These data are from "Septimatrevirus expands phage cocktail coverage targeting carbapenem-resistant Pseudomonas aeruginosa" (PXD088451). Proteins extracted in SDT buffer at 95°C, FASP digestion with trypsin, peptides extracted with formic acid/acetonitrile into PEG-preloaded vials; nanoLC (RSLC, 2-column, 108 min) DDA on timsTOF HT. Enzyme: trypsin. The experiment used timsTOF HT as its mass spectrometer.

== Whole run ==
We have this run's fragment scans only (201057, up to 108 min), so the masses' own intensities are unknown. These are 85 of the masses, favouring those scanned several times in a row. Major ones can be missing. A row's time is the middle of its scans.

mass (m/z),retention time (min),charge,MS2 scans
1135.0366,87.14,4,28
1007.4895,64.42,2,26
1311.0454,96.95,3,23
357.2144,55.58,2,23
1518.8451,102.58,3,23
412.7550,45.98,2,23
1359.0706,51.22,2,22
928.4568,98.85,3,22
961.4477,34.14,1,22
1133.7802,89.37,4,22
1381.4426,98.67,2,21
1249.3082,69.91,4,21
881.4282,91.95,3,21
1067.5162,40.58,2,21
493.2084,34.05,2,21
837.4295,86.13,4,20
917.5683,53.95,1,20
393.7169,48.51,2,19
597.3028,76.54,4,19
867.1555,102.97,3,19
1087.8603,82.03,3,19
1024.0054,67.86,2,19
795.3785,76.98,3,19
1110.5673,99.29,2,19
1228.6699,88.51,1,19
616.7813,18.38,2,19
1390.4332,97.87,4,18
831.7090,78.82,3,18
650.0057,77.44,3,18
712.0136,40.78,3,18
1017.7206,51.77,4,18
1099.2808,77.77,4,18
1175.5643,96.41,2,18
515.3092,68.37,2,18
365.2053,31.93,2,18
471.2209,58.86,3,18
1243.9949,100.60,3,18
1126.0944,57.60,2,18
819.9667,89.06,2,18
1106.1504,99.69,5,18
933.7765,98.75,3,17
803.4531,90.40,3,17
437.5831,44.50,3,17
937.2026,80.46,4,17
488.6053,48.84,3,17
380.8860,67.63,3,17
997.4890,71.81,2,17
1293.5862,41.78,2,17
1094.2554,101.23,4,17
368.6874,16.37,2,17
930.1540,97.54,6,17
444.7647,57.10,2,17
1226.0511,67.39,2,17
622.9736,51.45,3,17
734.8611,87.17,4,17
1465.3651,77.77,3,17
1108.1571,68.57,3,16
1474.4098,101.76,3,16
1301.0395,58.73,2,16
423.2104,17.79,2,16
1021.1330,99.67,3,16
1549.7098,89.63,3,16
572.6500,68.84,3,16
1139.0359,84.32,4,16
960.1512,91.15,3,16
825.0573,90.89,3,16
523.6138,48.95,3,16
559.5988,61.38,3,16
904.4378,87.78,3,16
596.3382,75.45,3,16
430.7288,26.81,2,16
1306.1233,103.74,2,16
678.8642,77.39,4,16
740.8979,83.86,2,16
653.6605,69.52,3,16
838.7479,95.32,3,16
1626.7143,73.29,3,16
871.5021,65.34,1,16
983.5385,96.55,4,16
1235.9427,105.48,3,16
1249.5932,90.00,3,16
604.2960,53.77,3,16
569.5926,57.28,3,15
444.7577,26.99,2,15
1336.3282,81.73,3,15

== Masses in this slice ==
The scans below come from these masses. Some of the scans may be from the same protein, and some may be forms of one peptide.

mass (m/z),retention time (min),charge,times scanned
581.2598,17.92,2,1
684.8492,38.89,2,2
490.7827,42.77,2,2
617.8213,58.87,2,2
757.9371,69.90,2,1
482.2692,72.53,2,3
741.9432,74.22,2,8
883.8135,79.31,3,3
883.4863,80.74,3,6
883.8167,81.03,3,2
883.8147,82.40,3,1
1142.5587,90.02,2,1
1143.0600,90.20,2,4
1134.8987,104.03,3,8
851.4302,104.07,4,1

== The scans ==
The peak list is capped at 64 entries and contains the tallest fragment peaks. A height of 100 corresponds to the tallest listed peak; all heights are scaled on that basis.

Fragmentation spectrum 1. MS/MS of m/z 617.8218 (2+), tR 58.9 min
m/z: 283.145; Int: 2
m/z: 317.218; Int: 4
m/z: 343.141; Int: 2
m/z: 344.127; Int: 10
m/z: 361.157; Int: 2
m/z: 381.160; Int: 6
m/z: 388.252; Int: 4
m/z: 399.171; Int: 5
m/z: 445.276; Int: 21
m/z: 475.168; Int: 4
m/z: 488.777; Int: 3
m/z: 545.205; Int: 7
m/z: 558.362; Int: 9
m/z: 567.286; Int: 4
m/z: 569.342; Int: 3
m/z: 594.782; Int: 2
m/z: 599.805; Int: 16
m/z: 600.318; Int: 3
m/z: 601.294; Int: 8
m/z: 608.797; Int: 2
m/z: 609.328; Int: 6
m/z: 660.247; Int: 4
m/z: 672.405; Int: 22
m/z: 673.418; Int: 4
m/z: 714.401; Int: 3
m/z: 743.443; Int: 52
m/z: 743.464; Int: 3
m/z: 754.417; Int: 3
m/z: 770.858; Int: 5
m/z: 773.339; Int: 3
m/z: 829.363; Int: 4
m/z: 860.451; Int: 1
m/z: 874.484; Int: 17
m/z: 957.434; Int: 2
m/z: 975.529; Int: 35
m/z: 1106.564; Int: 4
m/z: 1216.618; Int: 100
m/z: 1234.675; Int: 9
Shortlist:
- QMTMANIGAGLK - 99%
Marked peaks:
- y3, 317.218
- b3-H2O, 343.141
- b3-NH3, 344.127
- b3, 361.157
- y4, 388.252
- y5, 445.276
- b4-NH3, 475.168
- y6, 558.362
- b6-NH3, 660.247
- y7, 672.405
- y8, 743.443
- b7-NH3, 773.339
- b8-H2O, 829.363
- y9, 874.484
- b10-H2O, 957.434
- y10, 975.529
- y11, 1106.564

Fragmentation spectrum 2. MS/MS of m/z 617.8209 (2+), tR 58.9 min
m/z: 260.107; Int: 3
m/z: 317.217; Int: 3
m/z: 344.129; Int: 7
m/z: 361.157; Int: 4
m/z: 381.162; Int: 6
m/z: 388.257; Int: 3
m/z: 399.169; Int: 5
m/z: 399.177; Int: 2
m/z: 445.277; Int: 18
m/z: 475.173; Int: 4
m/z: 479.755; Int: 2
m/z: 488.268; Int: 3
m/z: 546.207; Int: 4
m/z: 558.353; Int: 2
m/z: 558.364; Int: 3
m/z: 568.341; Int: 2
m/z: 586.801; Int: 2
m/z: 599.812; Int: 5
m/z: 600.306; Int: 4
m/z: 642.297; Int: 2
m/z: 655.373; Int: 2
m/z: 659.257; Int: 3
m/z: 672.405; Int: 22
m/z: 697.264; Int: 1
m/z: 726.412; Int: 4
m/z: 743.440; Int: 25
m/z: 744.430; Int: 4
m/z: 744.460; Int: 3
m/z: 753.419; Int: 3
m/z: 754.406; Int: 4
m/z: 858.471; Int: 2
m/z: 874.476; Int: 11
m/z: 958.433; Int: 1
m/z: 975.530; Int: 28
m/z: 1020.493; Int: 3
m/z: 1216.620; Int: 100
Same precursor as scan 1 and at about the same time. The peaks in common include that scan's y3, y4, y5, y6, y7, y8, y9 and y10.
Shortlist:
- QMTMANIGAGLK - 99%
Marked peaks:
- b2, 260.107
- y3, 317.217
- b3-NH3, 344.129
- b3, 361.157
- y4, 388.257
- y5, 445.277
- b4-NH3, 475.173
- y10-NH3 2+, 479.755
- y10 2+, 488.268
- b5-NH3, 546.207
- y6, 558.364
- y7-NH3, 655.373
- b6-H2O, 659.257
- y7, 672.405
- y8-NH3, 726.412
- y8, 743.440
- y9, 874.476
- y10, 975.530

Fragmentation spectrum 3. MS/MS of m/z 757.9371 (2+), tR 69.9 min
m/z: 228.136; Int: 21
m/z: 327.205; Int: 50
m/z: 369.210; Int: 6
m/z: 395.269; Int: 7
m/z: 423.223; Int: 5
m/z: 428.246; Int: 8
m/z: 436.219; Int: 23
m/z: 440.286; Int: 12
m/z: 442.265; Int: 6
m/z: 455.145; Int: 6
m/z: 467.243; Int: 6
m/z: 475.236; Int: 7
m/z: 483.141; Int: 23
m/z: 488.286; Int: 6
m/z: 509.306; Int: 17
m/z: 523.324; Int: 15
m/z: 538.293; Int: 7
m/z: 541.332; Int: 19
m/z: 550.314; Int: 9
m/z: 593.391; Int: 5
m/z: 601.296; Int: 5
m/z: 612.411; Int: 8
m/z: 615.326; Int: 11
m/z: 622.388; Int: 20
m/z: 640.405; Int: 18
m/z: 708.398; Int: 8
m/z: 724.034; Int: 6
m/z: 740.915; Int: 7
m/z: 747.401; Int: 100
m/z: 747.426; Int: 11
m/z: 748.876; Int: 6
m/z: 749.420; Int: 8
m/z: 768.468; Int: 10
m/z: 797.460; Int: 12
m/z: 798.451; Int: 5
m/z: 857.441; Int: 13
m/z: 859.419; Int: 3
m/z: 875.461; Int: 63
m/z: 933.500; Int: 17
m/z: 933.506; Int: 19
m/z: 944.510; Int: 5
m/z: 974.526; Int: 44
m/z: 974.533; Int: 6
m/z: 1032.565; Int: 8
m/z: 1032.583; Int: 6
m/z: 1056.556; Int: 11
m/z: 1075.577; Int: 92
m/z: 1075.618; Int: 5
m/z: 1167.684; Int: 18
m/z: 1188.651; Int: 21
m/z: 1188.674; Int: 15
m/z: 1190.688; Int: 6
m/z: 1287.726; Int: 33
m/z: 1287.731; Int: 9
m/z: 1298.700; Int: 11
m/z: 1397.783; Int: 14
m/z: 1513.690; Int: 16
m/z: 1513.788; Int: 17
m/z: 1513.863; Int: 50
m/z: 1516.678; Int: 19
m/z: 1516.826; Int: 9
Shortlist:
- VQVITVQPTIAW(+31.99)K - 85%
- anything else - 15%
Marked peaks:
- b2, 228.136
- b3, 327.205
- y3, 436.219
- b4, 440.286
- internal-QVIT, 442.265
- b5-H2O, 523.324
- y9 2+, 538.293
- b5, 541.332
- internal-PTIAW(+31.99), 601.296
- a6, 612.411
- b6-H2O, 622.388
- b6, 640.405
- y12 2+, 708.398
- y6, 747.401
- precursor-NH3 2+, 749.420
- b7, 768.468
- y7-H2O, 857.441
- y7, 875.461
- y8, 974.533
- y9, 1075.577
- y10, 1188.651
- y11, 1287.731
- y12-H2O, 1397.783

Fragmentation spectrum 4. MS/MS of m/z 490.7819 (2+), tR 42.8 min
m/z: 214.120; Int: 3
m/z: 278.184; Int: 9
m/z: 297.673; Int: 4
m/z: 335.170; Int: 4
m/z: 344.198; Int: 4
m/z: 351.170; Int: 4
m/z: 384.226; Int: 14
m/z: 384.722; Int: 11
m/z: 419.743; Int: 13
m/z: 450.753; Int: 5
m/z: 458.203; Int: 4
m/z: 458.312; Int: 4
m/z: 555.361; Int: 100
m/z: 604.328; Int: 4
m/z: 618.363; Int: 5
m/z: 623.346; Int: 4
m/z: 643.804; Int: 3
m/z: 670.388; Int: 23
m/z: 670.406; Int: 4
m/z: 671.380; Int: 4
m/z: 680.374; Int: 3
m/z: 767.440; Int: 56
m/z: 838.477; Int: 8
Shortlist:
- AAAPDPALVR - 99%
Marked peaks:
- b3, 214.120
- y5 2+, 278.184
- y7 2+, 384.226
- y8 2+, 419.743
- y4, 458.312
- y5, 555.361
- y6, 670.388
- y7, 767.440
- y8, 838.477

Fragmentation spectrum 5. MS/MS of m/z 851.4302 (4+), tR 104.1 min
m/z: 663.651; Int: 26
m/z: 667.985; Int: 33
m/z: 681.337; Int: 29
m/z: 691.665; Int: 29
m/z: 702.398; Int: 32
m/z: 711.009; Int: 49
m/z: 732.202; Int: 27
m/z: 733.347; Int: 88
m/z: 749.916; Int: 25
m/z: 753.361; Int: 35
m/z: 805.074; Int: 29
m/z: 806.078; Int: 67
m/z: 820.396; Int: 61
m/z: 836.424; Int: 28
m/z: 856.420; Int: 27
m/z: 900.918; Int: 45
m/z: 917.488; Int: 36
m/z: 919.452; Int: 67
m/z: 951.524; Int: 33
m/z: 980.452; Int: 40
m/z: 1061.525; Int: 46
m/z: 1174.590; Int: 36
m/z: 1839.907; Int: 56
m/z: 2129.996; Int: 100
Shortlist:
- AAFEYAQAHQQLADWSAALGVLAAVSQDDTVR - 60%
- anything else - 40%
Marked peaks:
- y6, 733.347
- b16-NH3 2+, 900.918
- y8, 919.452
- b18 2+, 980.452
- y10, 1061.525
- y11, 1174.590
- b20, 2129.996

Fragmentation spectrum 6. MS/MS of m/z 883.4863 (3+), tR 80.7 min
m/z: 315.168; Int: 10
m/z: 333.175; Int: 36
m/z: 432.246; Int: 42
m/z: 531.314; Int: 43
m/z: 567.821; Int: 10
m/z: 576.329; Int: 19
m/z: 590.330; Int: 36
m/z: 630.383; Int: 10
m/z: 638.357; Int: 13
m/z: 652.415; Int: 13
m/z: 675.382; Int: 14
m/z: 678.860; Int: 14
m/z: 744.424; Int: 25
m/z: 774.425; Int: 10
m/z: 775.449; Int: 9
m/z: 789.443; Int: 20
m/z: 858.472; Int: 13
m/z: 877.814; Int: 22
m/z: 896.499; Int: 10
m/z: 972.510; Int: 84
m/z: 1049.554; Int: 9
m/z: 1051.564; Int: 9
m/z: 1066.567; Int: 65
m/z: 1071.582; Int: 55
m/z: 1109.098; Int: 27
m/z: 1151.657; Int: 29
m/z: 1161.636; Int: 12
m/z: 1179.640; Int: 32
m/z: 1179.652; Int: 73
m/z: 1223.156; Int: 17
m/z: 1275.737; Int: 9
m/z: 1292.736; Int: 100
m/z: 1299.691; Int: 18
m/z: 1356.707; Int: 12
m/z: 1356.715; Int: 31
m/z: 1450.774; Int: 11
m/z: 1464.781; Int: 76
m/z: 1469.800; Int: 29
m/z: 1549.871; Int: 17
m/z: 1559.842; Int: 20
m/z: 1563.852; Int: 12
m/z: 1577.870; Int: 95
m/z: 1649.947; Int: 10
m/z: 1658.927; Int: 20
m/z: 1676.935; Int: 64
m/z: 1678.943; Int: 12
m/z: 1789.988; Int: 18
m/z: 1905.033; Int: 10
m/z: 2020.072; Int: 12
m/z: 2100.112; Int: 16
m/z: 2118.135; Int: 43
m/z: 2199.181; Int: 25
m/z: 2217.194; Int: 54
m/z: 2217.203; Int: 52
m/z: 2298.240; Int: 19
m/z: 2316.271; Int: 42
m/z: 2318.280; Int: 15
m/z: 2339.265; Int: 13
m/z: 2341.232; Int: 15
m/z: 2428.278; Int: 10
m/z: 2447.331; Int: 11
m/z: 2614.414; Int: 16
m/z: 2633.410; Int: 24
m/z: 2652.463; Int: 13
Shortlist:
- TIRPAIQDNGLIGDLVNNNVVVEGK - 99%
Marked peaks:
- y3-H2O, 315.168
- y3, 333.175
- y4, 432.246
- y5, 531.314
- b11 2+, 590.330
- y6, 630.383
- b12-NH3 2+, 638.357
- b6, 652.415
- b13 2+, 675.382
- y13 2+, 678.860
- y7, 744.424
- b15 2+, 789.443
- y8, 858.472
- precursor-NH3 3+, 877.814
- y9, 972.510
- b10, 1066.567
- y10, 1071.582
- b21 2+, 1109.098
- a11, 1151.657
- b11-H2O, 1161.636
- b11, 1179.652
- b23 2+, 1223.156
- b12, 1292.736
- y12, 1299.691
- y13, 1356.715
- b14, 1464.781
- y14, 1469.800
- a15, 1549.871
- b15, 1577.870
- b16-H2O, 1658.927
- b16, 1676.935
- b18, 1905.033
- b20-H2O, 2100.112
- b20, 2118.135
- b21-H2O, 2199.181
- b21, 2217.203
- b22, 2316.271
- b23-NH3, 2428.278

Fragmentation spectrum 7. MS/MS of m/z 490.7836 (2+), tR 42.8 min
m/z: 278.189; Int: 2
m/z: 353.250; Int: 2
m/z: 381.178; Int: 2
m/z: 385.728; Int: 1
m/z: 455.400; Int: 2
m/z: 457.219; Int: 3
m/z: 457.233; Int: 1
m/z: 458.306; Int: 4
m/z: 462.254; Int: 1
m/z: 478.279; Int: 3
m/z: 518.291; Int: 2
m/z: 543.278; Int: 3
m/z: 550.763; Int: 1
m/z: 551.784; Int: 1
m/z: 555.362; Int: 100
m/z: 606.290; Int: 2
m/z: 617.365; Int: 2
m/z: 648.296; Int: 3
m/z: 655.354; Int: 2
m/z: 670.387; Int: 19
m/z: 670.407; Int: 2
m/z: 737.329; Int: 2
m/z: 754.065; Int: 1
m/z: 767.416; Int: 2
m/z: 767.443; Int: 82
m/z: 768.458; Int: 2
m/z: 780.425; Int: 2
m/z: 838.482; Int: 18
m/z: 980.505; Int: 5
The same precursor as scan 4 and at about the same time. Recurring here: scan 4's y4, y5, y5 2+, y6, y7 and y8.
Shortlist:
- AAAPDPALVR - 99%
Marked peaks:
- y5 2+, 278.189
- internal-APDP, 381.178
- y4, 458.306
- y5, 555.362
- y6, 670.387
- y7, 767.443
- y8, 838.482

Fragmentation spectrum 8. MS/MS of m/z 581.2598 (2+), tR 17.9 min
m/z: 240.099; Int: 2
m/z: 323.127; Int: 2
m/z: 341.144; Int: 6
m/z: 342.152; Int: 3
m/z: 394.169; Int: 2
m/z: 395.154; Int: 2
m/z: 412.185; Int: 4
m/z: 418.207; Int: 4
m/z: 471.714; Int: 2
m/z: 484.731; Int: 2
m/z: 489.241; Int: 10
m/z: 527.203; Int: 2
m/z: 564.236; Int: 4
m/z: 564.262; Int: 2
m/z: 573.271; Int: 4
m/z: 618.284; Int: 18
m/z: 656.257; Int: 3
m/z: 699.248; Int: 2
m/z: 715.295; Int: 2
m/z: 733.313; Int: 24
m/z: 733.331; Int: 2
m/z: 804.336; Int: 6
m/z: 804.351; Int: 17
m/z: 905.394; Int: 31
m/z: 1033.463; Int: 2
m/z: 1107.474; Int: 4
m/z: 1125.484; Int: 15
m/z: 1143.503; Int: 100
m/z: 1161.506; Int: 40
Shortlist:
- QQTADEANER - 99%
Marked peaks:
- b2-NH3, 240.099
- b3-NH3, 341.144
- y7-NH3 2+, 394.169
- b4-NH3, 412.185
- y3, 418.207
- y4, 489.241
- b5-NH3, 527.203
- y5, 618.284
- b6-NH3, 656.257
- y6-H2O, 715.295
- y6, 733.313
- y7, 804.351
- y8, 905.394
- y9, 1033.463

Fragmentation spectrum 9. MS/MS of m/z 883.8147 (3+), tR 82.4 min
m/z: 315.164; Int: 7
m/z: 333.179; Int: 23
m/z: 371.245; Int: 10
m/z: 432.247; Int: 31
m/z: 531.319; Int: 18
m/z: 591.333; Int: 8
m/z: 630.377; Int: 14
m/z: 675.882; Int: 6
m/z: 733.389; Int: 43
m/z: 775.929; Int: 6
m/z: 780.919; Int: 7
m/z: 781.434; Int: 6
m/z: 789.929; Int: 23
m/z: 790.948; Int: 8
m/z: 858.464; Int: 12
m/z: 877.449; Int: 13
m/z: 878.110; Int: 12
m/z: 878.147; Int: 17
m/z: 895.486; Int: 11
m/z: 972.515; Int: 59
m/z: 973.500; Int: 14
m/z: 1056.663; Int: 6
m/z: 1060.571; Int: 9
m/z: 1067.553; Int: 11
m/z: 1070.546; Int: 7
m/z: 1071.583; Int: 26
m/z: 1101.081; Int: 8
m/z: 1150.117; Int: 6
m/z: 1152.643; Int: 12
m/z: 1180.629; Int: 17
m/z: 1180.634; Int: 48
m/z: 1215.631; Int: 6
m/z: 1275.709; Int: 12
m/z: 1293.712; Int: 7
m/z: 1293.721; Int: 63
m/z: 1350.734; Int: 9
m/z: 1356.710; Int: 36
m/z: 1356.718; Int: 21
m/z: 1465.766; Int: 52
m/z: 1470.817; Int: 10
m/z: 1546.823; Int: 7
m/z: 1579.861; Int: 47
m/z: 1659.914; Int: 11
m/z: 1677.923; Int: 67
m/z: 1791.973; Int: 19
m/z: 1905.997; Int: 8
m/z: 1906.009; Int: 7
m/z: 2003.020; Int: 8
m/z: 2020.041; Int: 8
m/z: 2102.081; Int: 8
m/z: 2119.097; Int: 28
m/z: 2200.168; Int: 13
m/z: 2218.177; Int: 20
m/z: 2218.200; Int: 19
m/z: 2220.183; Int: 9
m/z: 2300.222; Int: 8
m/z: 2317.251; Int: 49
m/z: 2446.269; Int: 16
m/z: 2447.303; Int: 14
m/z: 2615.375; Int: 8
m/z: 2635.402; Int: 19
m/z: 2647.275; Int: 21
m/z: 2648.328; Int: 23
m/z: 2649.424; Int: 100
Against scan 6, this peptide measures about 0.99 Da heavier. The peaks in common include that scan's y3, y4, y5, y6, y8, y9, y10 and y13. Shifted by that mass, divided by the ion's charge: scan 6's b10 to 1067.553, b11 to 1180.634, b12 to 1293.712, b13 2+ to 675.882, b14 to 1465.766.
Shortlist:
- TIRPAIQDN(+0.98)GLIGDLVNNNVVVEGK - 95%
Marked peaks:
- y3-H2O, 315.164
- y3, 333.179
- b3, 371.245
- y4, 432.247
- y5, 531.319
- y6, 630.377
- b13 2+, 675.882
- b14 2+, 733.389
- b15-H2O 2+, 780.919
- b15 2+, 789.929
- y8, 858.464
- precursor-NH3 3+, 878.147
- b8, 895.486
- y9, 972.515
- b10, 1067.553
- y10, 1071.583
- b21-NH3 2+, 1101.081
- b22-H2O 2+, 1150.117
- a11, 1152.643
- b11, 1180.634
- b12-H2O, 1275.709
- b12, 1293.712
- b13, 1350.734
- y13, 1356.710
- b14, 1465.766
- b16-H2O, 1659.914
- b16, 1677.923
- b17, 1791.973
- b18, 1905.997
- b19-NH3, 2003.020
- b19, 2020.041
- b20-NH3, 2102.081
- b20, 2119.097
- b21-H2O, 2200.168
- b21, 2218.177
- b22-NH3, 2300.222
- b22, 2317.251
- b23, 2446.269
- precursor, 2649.424

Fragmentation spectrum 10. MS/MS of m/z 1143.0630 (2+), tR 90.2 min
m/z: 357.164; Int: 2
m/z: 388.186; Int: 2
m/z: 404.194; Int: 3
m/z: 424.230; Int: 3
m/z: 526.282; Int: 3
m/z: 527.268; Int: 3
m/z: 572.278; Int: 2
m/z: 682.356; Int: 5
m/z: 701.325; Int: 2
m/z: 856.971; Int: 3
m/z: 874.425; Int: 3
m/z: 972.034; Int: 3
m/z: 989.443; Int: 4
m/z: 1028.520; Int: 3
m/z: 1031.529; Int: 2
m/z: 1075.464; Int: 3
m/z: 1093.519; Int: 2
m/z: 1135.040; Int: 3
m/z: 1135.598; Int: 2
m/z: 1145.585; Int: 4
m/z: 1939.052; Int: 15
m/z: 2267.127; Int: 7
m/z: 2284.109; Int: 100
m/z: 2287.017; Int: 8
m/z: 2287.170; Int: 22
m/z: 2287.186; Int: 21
Shortlist:
- FYLTWYDGPLPSAQQLC(+57.02)PK via the M+1 peak - 90%
Marked peaks:
- y3, 404.194
- b3, 424.230
- b6, 874.425
- b7, 989.443
- y9, 1028.520
- precursor, 2284.109

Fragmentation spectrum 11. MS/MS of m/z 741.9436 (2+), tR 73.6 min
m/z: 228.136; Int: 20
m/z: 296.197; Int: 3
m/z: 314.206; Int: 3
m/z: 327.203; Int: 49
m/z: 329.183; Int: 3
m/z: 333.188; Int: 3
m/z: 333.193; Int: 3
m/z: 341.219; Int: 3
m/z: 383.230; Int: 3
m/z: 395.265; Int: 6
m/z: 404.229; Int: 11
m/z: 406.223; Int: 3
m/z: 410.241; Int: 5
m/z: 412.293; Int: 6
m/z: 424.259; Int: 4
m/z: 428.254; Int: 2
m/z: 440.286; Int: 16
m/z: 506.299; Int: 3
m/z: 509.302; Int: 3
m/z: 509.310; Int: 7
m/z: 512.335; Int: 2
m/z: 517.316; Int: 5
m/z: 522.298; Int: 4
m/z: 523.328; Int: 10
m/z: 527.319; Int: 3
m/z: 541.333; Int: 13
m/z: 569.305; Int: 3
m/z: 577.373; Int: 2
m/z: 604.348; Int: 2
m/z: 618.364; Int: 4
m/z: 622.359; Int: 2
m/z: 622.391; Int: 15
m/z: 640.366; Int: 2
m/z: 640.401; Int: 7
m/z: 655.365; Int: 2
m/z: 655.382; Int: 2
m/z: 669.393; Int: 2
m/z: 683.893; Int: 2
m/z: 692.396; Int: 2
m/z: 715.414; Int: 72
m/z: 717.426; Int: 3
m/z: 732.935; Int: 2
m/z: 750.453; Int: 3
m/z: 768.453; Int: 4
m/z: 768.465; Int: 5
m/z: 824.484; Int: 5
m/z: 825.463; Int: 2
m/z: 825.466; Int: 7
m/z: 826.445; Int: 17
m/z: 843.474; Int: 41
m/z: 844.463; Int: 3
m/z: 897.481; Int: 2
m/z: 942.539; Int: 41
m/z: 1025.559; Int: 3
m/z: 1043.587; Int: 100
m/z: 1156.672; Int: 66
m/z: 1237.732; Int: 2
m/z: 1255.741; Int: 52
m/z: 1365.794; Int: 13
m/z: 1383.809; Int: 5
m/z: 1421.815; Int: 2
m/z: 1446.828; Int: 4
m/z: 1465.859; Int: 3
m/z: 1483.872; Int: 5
Compared with scan 3, this peptide measures about 31.99 Da lighter. Shared peaks include that scan's b2, b3, b4, b5, b6 and b7. Shifted by that mass: scan 3's y3 to 404.229, y6 to 715.414, y7 to 843.474, y8 to 942.539, y9 to 1043.587.
Shortlist:
- VQVITVQPTIAWK - 99%
Marked peaks:
- b2, 228.136
- internal-VIT-H2O, 296.197
- internal-VIT, 314.206
- b3, 327.203
- internal-TVQ, 329.183
- y2, 333.193
- internal-QVI, 341.219
- internal-PTIA, 383.230
- y3, 404.229
- a4, 412.293
- b4, 440.286
- y4, 517.316
- y9 2+, 522.298
- b5-H2O, 523.328
- b5, 541.333
- internal-PTIAW, 569.305
- y5, 618.364
- b6-H2O, 622.391
- b6, 640.401
- y12-NH3 2+, 683.893
- y12 2+, 692.396
- y6, 715.414
- precursor-H2O 2+, 732.935
- b7-H2O, 750.453
- b7, 768.465
- y7-H2O, 825.463
- y7-NH3, 826.445
- y7, 843.474
- y8, 942.539
- y9, 1043.587
- y10, 1156.672
- y11-H2O, 1237.732
- y11, 1255.741
- y12-H2O, 1365.794
- y12, 1383.809

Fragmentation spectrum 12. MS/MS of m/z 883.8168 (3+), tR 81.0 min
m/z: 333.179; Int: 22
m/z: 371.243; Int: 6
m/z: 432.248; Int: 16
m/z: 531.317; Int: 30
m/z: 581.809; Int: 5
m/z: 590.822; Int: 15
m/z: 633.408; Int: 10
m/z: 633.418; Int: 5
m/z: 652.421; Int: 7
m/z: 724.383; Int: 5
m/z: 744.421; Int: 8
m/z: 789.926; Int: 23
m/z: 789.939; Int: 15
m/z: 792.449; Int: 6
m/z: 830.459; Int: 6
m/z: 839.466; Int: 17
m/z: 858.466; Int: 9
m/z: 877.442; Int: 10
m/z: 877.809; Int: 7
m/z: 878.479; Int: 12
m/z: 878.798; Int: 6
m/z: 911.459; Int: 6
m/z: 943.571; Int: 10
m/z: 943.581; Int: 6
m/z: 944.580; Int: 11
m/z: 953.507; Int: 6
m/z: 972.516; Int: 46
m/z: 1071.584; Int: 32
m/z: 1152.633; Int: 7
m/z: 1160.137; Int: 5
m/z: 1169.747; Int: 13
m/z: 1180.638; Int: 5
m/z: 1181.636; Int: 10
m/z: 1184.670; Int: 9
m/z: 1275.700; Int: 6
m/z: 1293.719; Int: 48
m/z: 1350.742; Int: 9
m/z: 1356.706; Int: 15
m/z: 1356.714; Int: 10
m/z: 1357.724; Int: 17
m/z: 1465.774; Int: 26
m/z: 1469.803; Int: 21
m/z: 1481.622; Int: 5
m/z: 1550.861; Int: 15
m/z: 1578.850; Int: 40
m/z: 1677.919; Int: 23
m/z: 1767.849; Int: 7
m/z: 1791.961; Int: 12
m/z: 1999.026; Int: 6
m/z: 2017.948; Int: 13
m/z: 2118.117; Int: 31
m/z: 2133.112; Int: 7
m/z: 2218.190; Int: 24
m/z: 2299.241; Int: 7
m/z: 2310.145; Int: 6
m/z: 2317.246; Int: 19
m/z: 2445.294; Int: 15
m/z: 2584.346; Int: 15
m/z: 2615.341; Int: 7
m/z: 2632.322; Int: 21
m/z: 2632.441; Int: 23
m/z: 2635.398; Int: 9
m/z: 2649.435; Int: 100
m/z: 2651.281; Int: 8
Same precursor as scan 9. Recurring here: that scan's b22, y3, y4, y5, y8, y9, y10 and y13.
Shortlist:
- TIRPAIQDN(+0.98)GLIGDLVNNNVVVEGK - 90%
Marked peaks:
- y3, 333.179
- b3, 371.243
- y4, 432.248
- y5, 531.317
- b11-H2O 2+, 581.809
- b11 2+, 590.822
- b6, 652.421
- b14-H2O 2+, 724.383
- y7, 744.421
- b15 2+, 789.926
- b16-H2O 2+, 830.459
- b16 2+, 839.466
- y8, 858.466
- precursor-H2O 3+, 877.809
- b8-NH3, 878.479
- b18 2+, 953.507
- y9, 972.516
- y10, 1071.584
- b11, 1180.638
- y11, 1184.670
- b12-H2O, 1275.700
- b12, 1293.719
- b13, 1350.742
- y13, 1356.714
- b14, 1465.774
- y14, 1469.803
- a15, 1550.861
- b15, 1578.850
- b16, 1677.919
- b17, 1791.961
- b21, 2218.190
- b22-H2O, 2299.241
- b22, 2317.246
- precursor, 2649.435

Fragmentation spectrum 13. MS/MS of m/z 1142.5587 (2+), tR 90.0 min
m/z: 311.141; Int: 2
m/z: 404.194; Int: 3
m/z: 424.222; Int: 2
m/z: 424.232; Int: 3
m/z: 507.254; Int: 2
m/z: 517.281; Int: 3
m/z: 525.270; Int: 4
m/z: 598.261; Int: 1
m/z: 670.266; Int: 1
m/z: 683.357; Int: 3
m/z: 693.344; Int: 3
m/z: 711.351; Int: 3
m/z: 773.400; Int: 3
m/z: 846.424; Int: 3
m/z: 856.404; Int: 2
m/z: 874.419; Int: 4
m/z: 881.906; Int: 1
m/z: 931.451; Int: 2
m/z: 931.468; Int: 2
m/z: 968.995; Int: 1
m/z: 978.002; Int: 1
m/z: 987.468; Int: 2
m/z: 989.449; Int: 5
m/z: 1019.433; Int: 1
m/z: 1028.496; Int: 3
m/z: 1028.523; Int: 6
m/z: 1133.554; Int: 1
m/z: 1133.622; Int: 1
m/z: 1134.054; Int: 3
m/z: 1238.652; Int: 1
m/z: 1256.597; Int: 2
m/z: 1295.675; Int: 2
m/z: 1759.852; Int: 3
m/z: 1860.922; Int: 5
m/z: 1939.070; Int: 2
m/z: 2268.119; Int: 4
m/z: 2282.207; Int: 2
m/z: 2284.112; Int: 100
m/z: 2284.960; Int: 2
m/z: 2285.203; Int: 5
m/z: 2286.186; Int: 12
Shortlist:
- FYLTWYDGPLPSAQQLC(+57.02)PK - 99%
Marked peaks:
- b2, 311.141
- y3, 404.194
- b3, 424.222
- b4-H2O, 507.254
- y4, 517.281
- b4, 525.270
- a5, 683.357
- b5-H2O, 693.344
- b5, 711.351
- y6, 773.400
- a6, 846.424
- b6-H2O, 856.404
- b6, 874.419
- y8, 931.468
- b7, 989.449
- y9, 1028.523
- precursor-H2O 2+, 1133.554
- precursor-NH3 2+, 1134.054
- y11, 1238.652
- b10, 1256.597
- y12, 1295.675
- y15, 1759.852
- y16, 1860.922
- precursor, 2284.112

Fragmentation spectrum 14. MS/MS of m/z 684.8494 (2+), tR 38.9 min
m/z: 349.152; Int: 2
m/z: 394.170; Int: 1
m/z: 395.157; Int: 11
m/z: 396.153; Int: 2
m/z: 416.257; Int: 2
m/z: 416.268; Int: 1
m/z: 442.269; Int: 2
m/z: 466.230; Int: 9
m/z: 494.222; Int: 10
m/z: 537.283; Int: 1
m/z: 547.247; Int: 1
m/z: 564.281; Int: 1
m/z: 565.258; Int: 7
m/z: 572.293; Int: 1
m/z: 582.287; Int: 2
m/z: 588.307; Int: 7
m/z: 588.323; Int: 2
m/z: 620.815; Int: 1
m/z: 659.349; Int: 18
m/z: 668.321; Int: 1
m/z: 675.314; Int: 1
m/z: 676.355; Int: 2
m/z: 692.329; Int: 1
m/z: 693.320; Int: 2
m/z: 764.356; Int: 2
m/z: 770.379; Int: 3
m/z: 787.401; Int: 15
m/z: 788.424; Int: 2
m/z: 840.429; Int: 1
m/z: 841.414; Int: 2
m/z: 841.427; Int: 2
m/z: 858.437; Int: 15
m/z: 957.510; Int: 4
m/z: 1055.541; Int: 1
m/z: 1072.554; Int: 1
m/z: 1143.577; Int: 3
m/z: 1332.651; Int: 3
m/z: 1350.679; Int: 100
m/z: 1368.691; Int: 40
Shortlist:
- QPADVAQAGDQIR - 99%
Marked peaks:
- b4-H2O, 394.170
- b4-NH3, 395.157
- y3, 416.257
- b5-NH3, 494.222
- b6-H2O, 564.281
- b6-NH3, 565.258
- y11 2+, 572.293
- b6, 582.287
- y5, 588.307
- y12 2+, 620.815
- y6, 659.349
- b7-H2O, 692.329
- b7-NH3, 693.320
- b8-NH3, 764.356
- y7-NH3, 770.379
- y7, 787.401
- y8-H2O, 840.429
- y8-NH3, 841.414
- y8, 858.437
- y9, 957.510
- y10, 1072.554
- y11, 1143.577
- precursor, 1368.691

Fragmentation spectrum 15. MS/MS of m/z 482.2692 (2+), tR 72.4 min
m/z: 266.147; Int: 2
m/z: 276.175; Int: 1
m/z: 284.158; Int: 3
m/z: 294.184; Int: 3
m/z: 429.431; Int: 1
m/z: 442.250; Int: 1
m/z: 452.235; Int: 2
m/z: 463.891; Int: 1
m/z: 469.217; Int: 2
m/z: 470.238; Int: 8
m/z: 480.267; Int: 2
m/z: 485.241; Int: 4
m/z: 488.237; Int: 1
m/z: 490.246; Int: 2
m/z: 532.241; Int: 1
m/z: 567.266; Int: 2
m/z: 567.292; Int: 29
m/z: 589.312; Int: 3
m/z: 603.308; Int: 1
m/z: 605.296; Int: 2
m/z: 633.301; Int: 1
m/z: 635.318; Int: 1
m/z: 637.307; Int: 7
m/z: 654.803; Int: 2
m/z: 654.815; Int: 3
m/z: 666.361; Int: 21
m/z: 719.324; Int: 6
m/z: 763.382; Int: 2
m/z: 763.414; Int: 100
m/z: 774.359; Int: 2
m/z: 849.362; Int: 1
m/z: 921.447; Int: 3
Shortlist:
- SLPVSWFK - 99%
Marked peaks:
- internal-PVS, 284.158
- y2, 294.184
- internal-PVSW, 470.238
- y4, 567.292
- y5, 666.361
- y6, 763.414

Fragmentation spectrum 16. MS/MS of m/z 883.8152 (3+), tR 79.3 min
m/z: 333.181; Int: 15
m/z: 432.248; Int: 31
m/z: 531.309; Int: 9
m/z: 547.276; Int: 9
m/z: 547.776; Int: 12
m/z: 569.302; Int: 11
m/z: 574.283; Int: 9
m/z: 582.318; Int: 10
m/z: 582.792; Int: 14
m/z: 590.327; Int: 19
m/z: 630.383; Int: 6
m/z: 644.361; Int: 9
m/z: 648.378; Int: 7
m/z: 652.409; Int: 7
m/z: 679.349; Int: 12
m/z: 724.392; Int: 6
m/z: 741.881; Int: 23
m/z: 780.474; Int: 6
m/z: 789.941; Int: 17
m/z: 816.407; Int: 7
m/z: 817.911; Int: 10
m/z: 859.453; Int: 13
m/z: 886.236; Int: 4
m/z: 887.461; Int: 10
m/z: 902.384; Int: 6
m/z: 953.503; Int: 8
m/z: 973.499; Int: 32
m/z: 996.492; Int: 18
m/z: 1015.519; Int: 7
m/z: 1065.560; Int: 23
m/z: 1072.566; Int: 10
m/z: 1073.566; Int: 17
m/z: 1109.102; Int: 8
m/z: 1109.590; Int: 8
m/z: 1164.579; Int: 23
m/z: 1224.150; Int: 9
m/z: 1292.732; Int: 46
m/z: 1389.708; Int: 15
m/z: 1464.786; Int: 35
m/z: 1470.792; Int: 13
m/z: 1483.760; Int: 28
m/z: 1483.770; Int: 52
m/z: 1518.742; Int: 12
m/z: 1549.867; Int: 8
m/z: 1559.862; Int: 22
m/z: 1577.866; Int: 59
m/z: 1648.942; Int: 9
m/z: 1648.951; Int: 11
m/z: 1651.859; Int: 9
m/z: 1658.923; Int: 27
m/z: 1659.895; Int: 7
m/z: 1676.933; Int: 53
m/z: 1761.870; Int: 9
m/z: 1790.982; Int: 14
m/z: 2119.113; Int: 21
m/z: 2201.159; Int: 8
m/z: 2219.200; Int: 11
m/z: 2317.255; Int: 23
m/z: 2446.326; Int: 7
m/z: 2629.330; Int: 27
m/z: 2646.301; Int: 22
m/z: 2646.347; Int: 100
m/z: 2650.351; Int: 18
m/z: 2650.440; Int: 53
The same precursor as scan 9, but 3 min earlier. A modification may sit on another residue here, which would move the fragments between the two sites. The peaks in common include scan 9's b20, b22, y3, y4, y5 and y6.
Shortlist:
- TIRPAIQDNGLIGDLVNN(+0.98)NVVVEGK - 75%
- TIRPAIQDNGLIGDLVNNN(+0.98)VVVEGK - 25%
Marked peaks, taking the likeliest candidate:
- y3, 333.181
- y4, 432.248
- y5, 531.309
- b11 2+, 590.327
- y6, 630.383
- b6, 652.409
- y13 2+, 679.349
- b14-NH3 2+, 724.392
- b7, 780.474
- y8, 859.453
- b18 2+, 953.503
- y9, 973.499
- y10, 1072.566
- b21 2+, 1109.590
- b12, 1292.732
- b14, 1464.786
- y14, 1470.792
- a15, 1549.867
- b15-H2O, 1559.862
- b15, 1577.866
- a16, 1648.942
- b16-H2O, 1658.923
- b16-NH3, 1659.895
- b16, 1676.933
- b17, 1790.982
- b20, 2119.113
- b21-NH3, 2201.159
- b22, 2317.255
- b23, 2446.326

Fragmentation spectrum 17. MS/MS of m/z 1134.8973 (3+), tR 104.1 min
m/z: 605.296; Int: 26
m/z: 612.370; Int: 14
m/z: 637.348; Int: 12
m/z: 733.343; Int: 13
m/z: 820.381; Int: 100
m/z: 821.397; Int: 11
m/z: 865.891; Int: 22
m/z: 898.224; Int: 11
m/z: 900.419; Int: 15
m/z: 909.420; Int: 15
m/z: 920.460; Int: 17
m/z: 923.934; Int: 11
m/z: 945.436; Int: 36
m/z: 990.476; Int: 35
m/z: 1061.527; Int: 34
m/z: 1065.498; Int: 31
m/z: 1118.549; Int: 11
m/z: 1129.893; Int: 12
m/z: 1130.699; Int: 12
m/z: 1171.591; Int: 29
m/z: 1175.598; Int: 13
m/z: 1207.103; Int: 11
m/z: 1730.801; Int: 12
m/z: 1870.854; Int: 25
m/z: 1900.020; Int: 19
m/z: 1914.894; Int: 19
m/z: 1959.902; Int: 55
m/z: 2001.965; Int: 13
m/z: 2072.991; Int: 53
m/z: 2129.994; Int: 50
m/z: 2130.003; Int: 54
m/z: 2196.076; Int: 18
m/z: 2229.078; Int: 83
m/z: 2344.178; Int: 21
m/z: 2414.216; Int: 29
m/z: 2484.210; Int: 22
Shortlist:
- AAFEYAQAHQQLADWSAALGVLAAVSQDDTVR - 90%
Marked peaks:
- y5, 605.296
- y12 2+, 637.348
- y6, 733.343
- y7, 820.381
- b15 2+, 865.891
- b16-H2O 2+, 900.419
- b16 2+, 909.420
- y9, 990.476
- y10, 1061.527
- b20 2+, 1065.498
- b22 2+, 1171.591
- b23 2+, 1207.103
- b15, 1730.801
- b17-H2O, 1870.854
- b18, 1959.902
- b19, 2072.991
- b20, 2130.003
- b21, 2229.078
- y23, 2414.216
- b24, 2484.210

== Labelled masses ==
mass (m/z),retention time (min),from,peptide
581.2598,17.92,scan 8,QQTADEANER
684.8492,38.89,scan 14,QPADVAQAGDQIR
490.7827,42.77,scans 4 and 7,AAAPDPALVR
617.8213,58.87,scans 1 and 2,QMTMANIGAGLK
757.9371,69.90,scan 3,VQVITVQPTIAW(+31.99)K
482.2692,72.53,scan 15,SLPVSWFK
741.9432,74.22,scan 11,VQVITVQPTIAWK
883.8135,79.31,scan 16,TIRPAIQDNGLIGDLVNN(+0.98)NVVVEGK (site uncertain)
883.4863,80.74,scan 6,TIRPAIQDNGLIGDLVNNNVVVEGK
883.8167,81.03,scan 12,TIRPAIQDN(+0.98)GLIGDLVNNNVVVEGK
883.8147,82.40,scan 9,TIRPAIQDN(+0.98)GLIGDLVNNNVVVEGK
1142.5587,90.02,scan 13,FYLTWYDGPLPSAQQLC(+57.02)PK
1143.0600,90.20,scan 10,FYLTWYDGPLPSAQQLC(+57.02)PK via the M+1 peak
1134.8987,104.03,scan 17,AAFEYAQAHQQLADWSAALGVLAAVSQDDTVR
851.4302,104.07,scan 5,AAFEYAQAHQQLADWSAALGVLAAVSQDDTVR (uncertain)